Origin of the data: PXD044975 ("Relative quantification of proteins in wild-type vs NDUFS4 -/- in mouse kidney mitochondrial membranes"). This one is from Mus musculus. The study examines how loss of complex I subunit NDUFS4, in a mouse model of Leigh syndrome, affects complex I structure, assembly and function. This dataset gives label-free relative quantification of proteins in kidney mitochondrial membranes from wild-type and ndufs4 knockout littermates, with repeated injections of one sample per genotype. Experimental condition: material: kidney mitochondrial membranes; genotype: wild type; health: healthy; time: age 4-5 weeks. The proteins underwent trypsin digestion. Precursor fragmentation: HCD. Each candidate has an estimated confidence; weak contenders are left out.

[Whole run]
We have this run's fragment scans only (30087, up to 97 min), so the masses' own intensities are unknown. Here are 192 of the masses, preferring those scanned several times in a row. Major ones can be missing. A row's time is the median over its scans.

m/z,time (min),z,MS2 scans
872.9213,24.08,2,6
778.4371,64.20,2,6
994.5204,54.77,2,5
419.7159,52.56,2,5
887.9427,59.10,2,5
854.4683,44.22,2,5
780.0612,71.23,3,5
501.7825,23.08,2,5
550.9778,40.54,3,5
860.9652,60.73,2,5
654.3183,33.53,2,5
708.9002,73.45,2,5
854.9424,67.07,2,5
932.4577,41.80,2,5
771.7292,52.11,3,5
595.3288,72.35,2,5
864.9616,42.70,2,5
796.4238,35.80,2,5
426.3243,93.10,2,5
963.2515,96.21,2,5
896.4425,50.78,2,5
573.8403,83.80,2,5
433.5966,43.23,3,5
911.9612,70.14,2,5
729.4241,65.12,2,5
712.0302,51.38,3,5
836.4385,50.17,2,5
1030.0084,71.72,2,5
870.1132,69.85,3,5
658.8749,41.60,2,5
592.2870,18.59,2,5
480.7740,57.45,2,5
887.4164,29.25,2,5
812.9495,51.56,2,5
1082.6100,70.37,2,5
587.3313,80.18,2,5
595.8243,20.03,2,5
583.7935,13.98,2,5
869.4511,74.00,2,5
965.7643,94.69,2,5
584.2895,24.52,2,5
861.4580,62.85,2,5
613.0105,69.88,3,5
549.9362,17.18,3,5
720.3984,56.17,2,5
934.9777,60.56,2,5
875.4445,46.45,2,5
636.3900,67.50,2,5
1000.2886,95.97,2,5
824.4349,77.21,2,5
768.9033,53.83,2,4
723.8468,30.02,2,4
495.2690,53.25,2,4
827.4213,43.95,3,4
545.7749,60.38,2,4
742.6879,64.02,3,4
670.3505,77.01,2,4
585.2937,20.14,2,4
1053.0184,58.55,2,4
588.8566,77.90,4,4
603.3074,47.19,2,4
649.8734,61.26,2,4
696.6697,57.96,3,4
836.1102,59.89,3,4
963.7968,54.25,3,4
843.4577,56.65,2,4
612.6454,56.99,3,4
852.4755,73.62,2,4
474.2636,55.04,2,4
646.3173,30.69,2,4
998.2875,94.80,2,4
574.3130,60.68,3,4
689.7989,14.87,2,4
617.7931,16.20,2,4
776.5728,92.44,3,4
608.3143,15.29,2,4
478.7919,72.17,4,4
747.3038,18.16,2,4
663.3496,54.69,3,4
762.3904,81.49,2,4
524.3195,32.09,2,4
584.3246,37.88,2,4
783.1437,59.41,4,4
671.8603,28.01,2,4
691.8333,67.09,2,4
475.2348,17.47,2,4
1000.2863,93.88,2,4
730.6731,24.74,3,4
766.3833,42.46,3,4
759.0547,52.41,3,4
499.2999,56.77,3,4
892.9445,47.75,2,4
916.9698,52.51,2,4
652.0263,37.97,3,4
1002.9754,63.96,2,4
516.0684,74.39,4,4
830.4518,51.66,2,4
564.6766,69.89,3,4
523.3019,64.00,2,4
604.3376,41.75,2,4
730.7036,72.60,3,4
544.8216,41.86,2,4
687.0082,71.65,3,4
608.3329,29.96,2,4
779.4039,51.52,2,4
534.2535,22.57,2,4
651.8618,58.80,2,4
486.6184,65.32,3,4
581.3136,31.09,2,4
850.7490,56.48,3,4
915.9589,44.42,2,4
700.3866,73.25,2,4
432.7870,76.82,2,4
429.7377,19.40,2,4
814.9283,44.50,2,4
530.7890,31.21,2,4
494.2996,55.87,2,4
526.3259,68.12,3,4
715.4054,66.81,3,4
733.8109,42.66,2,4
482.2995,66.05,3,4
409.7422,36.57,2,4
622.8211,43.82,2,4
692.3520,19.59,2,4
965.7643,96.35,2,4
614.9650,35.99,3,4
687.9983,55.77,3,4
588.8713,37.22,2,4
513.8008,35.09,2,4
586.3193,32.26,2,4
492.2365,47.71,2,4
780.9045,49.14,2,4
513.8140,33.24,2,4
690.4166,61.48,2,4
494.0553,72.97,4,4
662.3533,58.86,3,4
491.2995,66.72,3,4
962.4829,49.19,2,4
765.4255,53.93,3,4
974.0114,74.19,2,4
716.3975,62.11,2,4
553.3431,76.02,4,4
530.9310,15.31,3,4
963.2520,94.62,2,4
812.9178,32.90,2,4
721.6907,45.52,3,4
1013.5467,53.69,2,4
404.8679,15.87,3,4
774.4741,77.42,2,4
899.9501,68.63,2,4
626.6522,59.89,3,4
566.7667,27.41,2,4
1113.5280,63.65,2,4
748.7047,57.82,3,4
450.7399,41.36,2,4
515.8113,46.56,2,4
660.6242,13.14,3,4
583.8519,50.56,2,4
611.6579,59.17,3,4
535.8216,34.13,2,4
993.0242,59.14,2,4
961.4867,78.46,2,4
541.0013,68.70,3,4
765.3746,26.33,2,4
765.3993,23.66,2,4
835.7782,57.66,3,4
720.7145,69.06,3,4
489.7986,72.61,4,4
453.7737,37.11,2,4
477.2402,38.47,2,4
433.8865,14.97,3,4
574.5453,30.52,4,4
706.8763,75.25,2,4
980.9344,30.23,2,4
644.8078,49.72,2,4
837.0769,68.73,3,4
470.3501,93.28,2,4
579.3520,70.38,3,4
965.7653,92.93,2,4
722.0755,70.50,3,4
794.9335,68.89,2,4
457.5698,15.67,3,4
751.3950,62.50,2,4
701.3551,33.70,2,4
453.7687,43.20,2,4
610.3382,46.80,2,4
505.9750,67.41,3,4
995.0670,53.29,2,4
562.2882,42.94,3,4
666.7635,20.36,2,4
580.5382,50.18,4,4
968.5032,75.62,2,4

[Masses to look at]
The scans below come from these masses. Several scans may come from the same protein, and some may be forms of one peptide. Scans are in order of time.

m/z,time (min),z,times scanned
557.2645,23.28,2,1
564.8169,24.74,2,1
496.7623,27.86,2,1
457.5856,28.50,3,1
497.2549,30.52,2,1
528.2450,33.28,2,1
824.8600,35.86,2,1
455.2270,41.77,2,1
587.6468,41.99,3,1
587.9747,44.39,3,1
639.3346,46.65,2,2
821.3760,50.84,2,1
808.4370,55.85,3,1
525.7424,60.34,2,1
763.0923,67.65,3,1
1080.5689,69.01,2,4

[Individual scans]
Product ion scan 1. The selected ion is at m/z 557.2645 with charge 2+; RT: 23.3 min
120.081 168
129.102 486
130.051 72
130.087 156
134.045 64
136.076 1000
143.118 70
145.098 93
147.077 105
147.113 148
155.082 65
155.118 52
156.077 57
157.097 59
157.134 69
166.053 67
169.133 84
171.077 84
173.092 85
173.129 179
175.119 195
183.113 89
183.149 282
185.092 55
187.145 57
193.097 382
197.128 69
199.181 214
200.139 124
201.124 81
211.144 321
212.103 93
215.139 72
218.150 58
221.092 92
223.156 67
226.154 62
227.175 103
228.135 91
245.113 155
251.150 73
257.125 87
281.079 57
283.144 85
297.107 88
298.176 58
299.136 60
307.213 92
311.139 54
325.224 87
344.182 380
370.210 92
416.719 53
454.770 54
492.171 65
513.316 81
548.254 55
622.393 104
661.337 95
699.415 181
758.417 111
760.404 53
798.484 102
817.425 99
Ranked matches:
#1 KGM[+15.9949]NTLVGYD (leaning)
Assigned peaks:
134.045  y1
297.107  y2
548.254  b5
661.337  b6
760.404  b7
817.425  b8
136.076  imm. Y

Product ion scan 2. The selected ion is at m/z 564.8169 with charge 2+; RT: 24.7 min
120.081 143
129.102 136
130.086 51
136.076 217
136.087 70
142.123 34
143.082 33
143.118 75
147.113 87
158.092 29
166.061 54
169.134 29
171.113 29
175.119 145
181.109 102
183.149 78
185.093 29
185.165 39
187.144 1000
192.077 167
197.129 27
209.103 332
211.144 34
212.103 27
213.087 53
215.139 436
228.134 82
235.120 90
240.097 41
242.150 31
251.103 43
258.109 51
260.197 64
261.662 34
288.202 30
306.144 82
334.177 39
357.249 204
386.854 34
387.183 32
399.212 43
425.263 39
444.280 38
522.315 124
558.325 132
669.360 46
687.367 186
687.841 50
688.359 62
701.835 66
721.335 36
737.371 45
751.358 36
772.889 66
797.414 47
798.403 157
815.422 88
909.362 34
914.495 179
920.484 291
Ranked matches:
#1 TLVQEGGSPIK (confident)
Assigned peaks:
147.113  y1
260.197  y2
357.249  y3
444.280  y4
558.325  y6
687.367  y7
815.422  y8
914.495  y9
215.139  b2
129.102  y1-H2O
130.086  y1-NH3
242.150  y5-H2O++
669.360  y7-H2O
797.414  y8-H2O
798.403  y8-NH3
399.212  y8-H2O++
197.129  b2-H2O
187.144  a2
183.149  int(PI-CO)
185.093  int(SP)
211.144  int(PI)
228.134  int(VQ)
240.097  int(QE-H2O)
258.109  int(QE)

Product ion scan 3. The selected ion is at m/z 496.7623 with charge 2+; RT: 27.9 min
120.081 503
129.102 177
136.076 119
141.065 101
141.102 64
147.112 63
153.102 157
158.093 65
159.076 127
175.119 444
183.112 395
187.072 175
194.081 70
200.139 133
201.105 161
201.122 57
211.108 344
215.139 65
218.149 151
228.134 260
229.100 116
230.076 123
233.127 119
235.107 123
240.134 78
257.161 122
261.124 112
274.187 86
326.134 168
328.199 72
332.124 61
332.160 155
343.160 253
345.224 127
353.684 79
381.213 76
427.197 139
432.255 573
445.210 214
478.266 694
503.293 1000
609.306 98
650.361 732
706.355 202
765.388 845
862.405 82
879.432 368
Ranked matches:
#1 LNDFASAVR (confident)
Assigned peaks:
175.119  y1
274.187  y2
345.224  y3
432.255  y4
503.293  y5
650.361  y6
765.388  y7
879.432  y8
228.134  b2
343.160  b3
158.093  y1-NH3
257.161  y2-NH3
328.199  y3-NH3
862.405  y8-NH3
211.108  b2-NH3
326.134  b3-NH3
200.139  a2
141.065  int(AS-H2O)
159.076  int(AS)
230.076  int(ND)
120.081  imm. F

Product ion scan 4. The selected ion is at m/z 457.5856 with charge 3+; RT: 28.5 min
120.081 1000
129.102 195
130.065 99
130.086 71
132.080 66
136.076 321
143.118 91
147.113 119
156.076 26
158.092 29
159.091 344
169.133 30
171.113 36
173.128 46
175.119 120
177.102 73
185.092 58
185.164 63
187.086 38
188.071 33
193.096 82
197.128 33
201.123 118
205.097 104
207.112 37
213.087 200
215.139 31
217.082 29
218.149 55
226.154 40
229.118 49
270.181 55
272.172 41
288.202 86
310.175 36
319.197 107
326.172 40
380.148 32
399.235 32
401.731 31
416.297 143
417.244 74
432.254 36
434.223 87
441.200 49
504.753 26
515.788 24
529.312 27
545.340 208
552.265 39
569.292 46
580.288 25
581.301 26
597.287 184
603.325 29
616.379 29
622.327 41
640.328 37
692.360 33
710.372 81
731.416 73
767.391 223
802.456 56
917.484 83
Ranked matches:
#1 KPDIDAWELRK (confident)
Assigned peaks:
147.113  y1
416.297  y3
545.340  y4
731.416  y5
802.456  y6
401.731  y6++
917.484  y7
515.788  y8++
226.154  b2
569.292  b5
640.328  b6
129.102  y1-H2O
130.086  y1-NH3
552.265  b5-NH3
326.172  int(PDI)
399.235  int(ELR)
441.200  int(PDID)
159.091  imm. W

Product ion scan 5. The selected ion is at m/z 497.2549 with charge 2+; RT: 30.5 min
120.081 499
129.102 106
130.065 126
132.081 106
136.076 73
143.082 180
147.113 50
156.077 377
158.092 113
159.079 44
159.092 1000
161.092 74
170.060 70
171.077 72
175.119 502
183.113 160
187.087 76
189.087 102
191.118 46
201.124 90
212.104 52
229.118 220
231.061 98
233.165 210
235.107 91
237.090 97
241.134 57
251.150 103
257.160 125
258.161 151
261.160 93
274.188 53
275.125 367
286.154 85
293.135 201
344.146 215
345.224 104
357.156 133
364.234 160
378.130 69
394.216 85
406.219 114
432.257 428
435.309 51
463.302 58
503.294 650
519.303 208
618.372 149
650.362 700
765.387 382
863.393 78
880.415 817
Against scan 3, this peptide measures about 0.99 Da heavier. Recurring here: scan 3's y1, y2, y3, y4, y5, y6 and y7. Shifted by that mass: scan 3's b2 to 229.118, b3 to 344.146, y8 to 880.415.
Ranked matches:
#1 LN[+0.9840]DFASAVR (confident)
Assigned peaks:
175.119  y1
274.188  y2
345.224  y3
432.257  y4
503.294  y5
650.362  y6
765.387  y7
880.415  y8
229.118  b2
344.146  b3
158.092  y1-NH3
257.160  y2-NH3
863.393  y8-NH3
201.124  a2
231.061  int(N[+0.9840]D)
378.130  int(N[+0.9840]DF)
120.081  imm. F

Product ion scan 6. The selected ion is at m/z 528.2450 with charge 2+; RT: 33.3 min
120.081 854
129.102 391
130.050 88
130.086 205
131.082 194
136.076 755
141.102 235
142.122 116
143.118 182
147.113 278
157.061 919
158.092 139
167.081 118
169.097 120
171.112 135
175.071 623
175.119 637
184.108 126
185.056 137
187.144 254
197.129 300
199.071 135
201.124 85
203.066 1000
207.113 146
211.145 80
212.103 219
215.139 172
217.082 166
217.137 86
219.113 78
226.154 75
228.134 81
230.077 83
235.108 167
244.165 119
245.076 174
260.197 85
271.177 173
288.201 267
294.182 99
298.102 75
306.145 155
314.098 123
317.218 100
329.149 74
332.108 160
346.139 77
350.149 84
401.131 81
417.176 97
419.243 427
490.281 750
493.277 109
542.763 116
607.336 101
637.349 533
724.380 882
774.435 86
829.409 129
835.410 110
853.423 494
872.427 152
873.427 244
Ranked matches:
#1 SDESFAMIR (confident)
Assigned peaks:
175.119  y1
288.201  y2
419.243  y3
490.281  y4
637.349  y5
724.380  y6
853.423  y7
203.066  b2
332.108  b3
158.092  y1-NH3
271.177  y2-NH3
835.410  y7-H2O
185.056  b2-H2O
314.098  b3-H2O
401.131  b4-H2O
175.071  a2
199.071  int(ES-H2O)
207.113  int(SF-CO)
217.082  int(ES)
219.113  int(FA)
235.108  int(SF)
245.076  int(DE)
306.145  int(SFA)
120.081  imm. F

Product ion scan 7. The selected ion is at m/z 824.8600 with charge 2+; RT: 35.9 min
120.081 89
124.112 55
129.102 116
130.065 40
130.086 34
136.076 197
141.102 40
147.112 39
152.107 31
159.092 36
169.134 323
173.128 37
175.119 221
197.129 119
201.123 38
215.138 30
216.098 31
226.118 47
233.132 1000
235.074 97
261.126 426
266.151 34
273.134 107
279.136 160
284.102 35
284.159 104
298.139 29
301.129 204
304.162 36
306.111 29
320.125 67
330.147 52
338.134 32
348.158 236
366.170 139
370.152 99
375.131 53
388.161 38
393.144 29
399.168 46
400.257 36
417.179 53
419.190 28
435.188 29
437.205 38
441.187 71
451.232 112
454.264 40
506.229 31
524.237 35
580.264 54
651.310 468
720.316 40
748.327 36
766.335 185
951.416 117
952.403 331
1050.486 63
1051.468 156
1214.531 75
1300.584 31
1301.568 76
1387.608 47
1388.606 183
Ranked matches:
#1 M[+15.9949]ISSYVGEN[+0.9840]AEFER (confident)
Assigned peaks:
175.119  y1
304.162  y2
451.232  y3
580.264  y4
651.310  y5
766.335  y6
952.403  y8
1051.468  y9
1214.531  y10
1301.568  y11
1388.606  y12
261.126  b2
348.158  b3
435.188  b4
748.327  y6-H2O
197.129  b2-CH4SO
284.159  b3-CH4SO
330.147  b3-H2O
417.179  b4-H2O
233.132  a2
173.128  int(IS-CO)
201.123  int(IS)
320.125  int(SSY-H2O)
338.134  int(SSY)
437.205  int(SSYV)
120.081  imm. F
136.076  imm. Y

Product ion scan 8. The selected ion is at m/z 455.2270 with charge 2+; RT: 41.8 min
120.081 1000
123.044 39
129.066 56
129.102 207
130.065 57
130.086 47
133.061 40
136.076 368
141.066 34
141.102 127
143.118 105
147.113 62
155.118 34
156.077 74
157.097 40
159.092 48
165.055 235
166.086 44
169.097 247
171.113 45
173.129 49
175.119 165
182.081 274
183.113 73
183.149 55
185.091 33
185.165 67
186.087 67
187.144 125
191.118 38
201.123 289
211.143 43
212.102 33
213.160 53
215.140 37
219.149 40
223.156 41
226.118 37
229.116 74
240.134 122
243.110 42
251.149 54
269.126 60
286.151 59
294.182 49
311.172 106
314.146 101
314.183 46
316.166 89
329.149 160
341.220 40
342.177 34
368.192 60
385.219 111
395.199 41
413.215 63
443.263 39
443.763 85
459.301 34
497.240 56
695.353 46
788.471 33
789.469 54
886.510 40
Ranked matches:
#1 AGGAGVPAFY (confident)
Assigned peaks:
182.081  y1
329.149  y2
497.240  y4
129.066  b2
186.087  b3
314.146  b5
413.215  b6
286.151  a5
385.219  a6
243.110  int(GGAG)
316.166  int(PAF)
120.081  imm. F
136.076  imm. Y

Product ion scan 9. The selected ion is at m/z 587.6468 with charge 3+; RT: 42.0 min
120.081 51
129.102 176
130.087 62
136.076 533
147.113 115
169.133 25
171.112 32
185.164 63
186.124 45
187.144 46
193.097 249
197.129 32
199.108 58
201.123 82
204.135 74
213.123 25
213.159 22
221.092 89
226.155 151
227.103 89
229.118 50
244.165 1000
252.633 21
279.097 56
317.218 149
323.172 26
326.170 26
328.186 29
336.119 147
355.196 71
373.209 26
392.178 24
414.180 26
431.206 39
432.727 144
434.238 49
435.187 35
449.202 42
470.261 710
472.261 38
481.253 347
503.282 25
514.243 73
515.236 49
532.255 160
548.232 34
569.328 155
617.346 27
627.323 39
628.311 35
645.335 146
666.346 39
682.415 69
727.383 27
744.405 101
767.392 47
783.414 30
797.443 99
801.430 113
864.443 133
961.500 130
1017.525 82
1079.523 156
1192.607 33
Ranked matches:
#1 KGMNTLVGYDLVPEPK (confident)
Assigned peaks:
147.113  y1
244.165  y2
373.209  y3
470.261  y4
569.328  y5
682.415  y6
797.443  y7
1017.525  y9
186.124  b2
431.206  b4
532.255  b5
645.335  b6
323.172  b6++
744.405  b7
801.430  b8
1079.523  b10
1192.607  b11
129.102  y1-H2O
130.087  y1-NH3
226.155  y2-H2O
355.196  y3-H2O
414.180  b4-NH3
514.243  b5-H2O
627.323  b6-H2O
628.311  b6-NH3
727.383  b7-NH3
783.414  b8-H2O
617.346  a6
169.133  int(VP-CO)
185.164  int(LV-CO)
193.097  int(GY-CO)
197.129  int(VP)
199.108  int(PE-CO)
201.123  int(DL-CO)
213.159  int(LV)
221.092  int(GY)
227.103  int(PE)
229.118  int(DL)
279.097  int(YD)
326.170  int(VPE)
328.186  int(DLV)
336.119  int(GYD)
392.178  int(YDL)
435.187  int(VGYD)
449.202  int(GYDL)
136.076  imm. Y

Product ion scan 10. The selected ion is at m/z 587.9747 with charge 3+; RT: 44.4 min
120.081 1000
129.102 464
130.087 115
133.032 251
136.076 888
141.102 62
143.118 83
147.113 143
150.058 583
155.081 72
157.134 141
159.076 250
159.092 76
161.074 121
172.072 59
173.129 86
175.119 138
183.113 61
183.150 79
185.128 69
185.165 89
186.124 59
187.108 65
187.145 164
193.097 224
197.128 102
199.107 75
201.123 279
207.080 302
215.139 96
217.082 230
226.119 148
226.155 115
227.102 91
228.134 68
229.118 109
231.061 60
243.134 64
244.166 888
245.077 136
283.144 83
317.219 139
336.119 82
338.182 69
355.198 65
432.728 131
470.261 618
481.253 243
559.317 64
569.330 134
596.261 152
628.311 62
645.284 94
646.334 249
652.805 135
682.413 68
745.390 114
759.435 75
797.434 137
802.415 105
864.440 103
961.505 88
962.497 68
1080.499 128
Relative to scan 9, this peptide measures about 0.98 Da heavier. The peaks in common include that scan's b2, y1, y2, y4, y5, y6 and y7. Shifted by that mass: scan 9's b7 to 745.390, b8 to 802.415, b10 to 1080.499.
Ranked matches:
#1 KGMN[+0.9840]TLVGYDLVPEPK (fairly confident)
Assigned peaks:
147.113  y1
244.166  y2
187.108  y3++
470.261  y4
569.330  y5
682.413  y6
797.434  y7
186.124  b2
745.390  b7
802.415  b8
1080.499  b10
129.102  y1-H2O
130.087  y1-NH3
226.155  y2-H2O
355.198  y3-H2O
628.311  b6-H2O
336.119  int(GYD)
136.076  imm. Y

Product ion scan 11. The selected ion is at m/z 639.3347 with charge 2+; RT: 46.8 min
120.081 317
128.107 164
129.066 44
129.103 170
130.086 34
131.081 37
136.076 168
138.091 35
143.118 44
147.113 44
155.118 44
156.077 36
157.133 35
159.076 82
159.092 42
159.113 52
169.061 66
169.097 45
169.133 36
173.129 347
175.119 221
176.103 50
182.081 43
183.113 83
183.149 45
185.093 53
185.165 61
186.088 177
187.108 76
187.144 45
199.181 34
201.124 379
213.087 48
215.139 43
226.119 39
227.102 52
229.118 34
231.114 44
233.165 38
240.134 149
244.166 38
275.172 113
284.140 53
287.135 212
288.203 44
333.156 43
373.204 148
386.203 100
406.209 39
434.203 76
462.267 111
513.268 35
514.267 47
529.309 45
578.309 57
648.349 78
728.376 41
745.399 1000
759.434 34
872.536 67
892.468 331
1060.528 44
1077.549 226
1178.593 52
Ranked matches:
#1 VTGQFPWSSLR (confident)
Assigned peaks:
175.119  y1
288.203  y2
462.267  y4
648.349  y5
745.399  y6
373.204  y6++
892.468  y7
1077.549  y9
1178.593  y10
201.124  b2
386.203  b4
728.376  y6-NH3
1060.528  y9-NH3
183.113  b2-H2O
240.134  b3-H2O
173.129  a2
131.081  int(TG-CO)
159.076  int(TG)
186.088  int(GQ)
284.140  int(PW)
287.135  int(TGQ)
333.156  int(GQF)
434.203  int(TGQF)
120.081  imm. F
159.092  imm. W

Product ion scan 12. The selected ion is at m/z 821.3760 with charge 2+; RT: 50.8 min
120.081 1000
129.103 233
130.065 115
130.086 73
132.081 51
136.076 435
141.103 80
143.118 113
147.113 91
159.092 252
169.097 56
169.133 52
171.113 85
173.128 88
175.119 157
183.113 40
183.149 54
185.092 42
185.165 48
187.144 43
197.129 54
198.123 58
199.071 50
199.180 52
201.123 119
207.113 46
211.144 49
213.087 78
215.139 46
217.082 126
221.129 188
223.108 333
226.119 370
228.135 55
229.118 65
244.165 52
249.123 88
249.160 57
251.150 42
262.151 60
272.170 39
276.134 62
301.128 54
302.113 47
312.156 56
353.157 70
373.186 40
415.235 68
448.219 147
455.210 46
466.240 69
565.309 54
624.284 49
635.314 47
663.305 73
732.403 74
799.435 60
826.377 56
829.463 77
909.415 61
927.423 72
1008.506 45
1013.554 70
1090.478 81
Ranked matches:
#1 APDELHYTYLDTFG (leaning)
Assigned peaks:
223.108  y2
169.097  b2
663.305  b6
826.377  b7
927.423  b8
1090.478  b9
909.415  b8-H2O
455.210  b8-H2O++
141.103  a2
635.314  a6
120.081  imm. F
136.076  imm. Y

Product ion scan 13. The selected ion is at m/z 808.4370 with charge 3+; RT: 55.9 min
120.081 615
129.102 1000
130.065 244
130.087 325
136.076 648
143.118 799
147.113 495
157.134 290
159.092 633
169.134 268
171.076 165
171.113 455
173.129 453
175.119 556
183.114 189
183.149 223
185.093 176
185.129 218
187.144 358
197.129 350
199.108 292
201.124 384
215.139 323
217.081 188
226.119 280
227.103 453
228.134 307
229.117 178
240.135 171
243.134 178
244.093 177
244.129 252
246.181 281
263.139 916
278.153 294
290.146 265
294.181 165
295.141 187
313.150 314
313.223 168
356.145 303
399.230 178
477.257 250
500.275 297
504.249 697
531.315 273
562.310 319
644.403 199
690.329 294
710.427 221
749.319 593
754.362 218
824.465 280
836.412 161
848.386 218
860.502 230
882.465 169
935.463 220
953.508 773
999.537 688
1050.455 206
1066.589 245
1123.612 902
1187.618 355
Ranked matches:
#1 ELRPTLNELGISTPEELGLDKV (confident)
Assigned peaks:
246.181  y2
531.315  y5
644.403  y6
999.537  y9
500.275  y9++
1187.618  y11
243.134  b2
399.230  b3
710.427  b6
824.465  b7
953.508  b8
477.257  b8++
1066.589  b9
1123.612  b10
562.310  b10++
240.135  b4-NH3++
215.139  a2
356.145  int(PEE)

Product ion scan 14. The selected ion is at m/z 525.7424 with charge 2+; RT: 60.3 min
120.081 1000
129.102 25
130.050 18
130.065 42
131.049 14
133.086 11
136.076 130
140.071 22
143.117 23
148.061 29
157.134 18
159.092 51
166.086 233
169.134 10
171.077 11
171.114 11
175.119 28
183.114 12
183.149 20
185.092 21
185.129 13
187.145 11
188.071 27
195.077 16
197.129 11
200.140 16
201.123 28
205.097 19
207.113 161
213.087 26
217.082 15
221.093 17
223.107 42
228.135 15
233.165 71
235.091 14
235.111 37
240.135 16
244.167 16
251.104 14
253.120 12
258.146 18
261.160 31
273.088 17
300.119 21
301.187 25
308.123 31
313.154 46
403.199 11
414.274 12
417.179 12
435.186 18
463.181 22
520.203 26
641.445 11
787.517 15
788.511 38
Ranked matches:
#1 ETSYGLSFF (doubtful)
Assigned peaks:
166.086  y1
313.154  y2
213.087  b2-H2O
300.119  b3-H2O
463.181  b4-H2O
520.203  b5-H2O
143.117  int(GL-CO)
171.114  int(GL)
183.114  int(LS-H2O)
201.123  int(LS)
221.093  int(YG)
223.107  int(SY-CO)
240.135  int(GLS-H2O)
251.104  int(SY)
258.146  int(GLS)
308.123  int(SYG)
120.081  imm. F
136.076  imm. Y

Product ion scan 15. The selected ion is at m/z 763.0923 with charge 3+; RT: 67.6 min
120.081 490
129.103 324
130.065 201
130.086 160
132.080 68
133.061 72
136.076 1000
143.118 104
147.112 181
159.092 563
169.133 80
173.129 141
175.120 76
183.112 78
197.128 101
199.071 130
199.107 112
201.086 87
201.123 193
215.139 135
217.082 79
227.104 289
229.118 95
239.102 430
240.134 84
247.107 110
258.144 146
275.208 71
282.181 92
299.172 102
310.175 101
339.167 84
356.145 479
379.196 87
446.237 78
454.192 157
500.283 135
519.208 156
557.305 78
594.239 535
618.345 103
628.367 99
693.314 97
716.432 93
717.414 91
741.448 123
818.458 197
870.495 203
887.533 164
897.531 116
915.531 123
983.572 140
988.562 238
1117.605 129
Ranked matches:
#1 KN[+0.9840]GLTLIELWEGLTVDDIKK via the M+1 peak (fairly confident)
Assigned peaks:
147.112  y1
275.208  y2
618.345  y5
717.414  y6
818.458  y7
988.562  y9
1117.605  y10
258.144  b5++
628.367  b6
741.448  b7
870.495  b8
983.572  b9
129.103  y1-H2O
130.086  y1-NH3
227.104  b2-NH3
199.107  b4-NH3++
159.092  imm. W

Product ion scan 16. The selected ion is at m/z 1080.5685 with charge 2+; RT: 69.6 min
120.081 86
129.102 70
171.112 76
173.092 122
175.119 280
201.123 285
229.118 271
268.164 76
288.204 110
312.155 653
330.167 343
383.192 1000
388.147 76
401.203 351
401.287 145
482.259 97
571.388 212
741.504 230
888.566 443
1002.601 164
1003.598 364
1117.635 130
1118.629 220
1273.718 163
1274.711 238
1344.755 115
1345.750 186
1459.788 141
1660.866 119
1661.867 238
Ranked matches:
#1 DLTAVSNNAGVDN[+0.9840]FGLGLLLR (fairly confident)
Assigned peaks:
175.119  y1
288.204  y2
401.287  y3
571.388  y5
741.504  y7
888.566  y8
1003.598  y9
1118.629  y10
1274.711  y12
1345.750  y13
1459.788  y14
1660.866  y16
229.118  b2
330.167  b3
401.203  b4
312.155  b3-H2O
383.192  b4-H2O
482.259  b5-H2O
201.123  a2
171.112  int(AV)
173.092  int(TA)
120.081  imm. F

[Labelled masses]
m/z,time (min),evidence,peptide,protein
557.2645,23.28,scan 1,KGM[+15.9949]NTLVGYD (uncertain),"Cox5a, if the peptide is right"
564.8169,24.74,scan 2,TLVQEGGSPIK,Oxct1
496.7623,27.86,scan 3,LNDFASAVR,Cox5a
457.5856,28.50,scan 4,KPDIDAWELRK,Cox5a
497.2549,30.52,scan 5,LN[+0.9840]DFASAVR,Cox5a
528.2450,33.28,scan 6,SDESFAMIR,Oxct1
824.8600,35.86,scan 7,M[+15.9949]ISSYVGEN[+0.9840]AEFER,Oxct1
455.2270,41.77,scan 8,AGGAGVPAFY,Oxct1
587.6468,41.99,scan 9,KGMNTLVGYDLVPEPK,Cox5a
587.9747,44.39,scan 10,KGMN[+0.9840]TLVGYDLVPEPK,Cox5a
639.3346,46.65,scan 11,VTGQFPWSSLR,Samm50
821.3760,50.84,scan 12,APDELHYTYLDTFG (uncertain),"Rpn1, if the peptide is right"
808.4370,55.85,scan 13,ELRPTLNELGISTPEELGLDKV,Cox5a
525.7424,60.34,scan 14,ETSYGLSFF (only a guess),"Samm50, if the peptide is right"
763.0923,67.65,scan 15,KN[+0.9840]GLTLIELWEGLTVDDIKK via the M+1 peak,Oxct1
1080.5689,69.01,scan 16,DLTAVSNNAGVDN[+0.9840]FGLGLLLR,Oxct1

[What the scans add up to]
- Scans 2, 6, 7, 8, 15 and 16: 6 peptides of Succinyl-CoA:3-ketoacid coenzyme A transferase 1, mitochondrial (Oxct1, Q9D0K2). These scans cover residues 84-104, 111-124, 147-156, 163-173, 382-390 and 481-500 of its 520 residues.
- Scans 3, 4, 5, 9, 10 and 13: 4 peptides of Cytochrome c oxidase subunit 5A, mitochondrial (Cox5a, P12787). These scans cover residues 58-83, 95-103 and 125-146 of its 146 residues. Scan 1 may belong here too.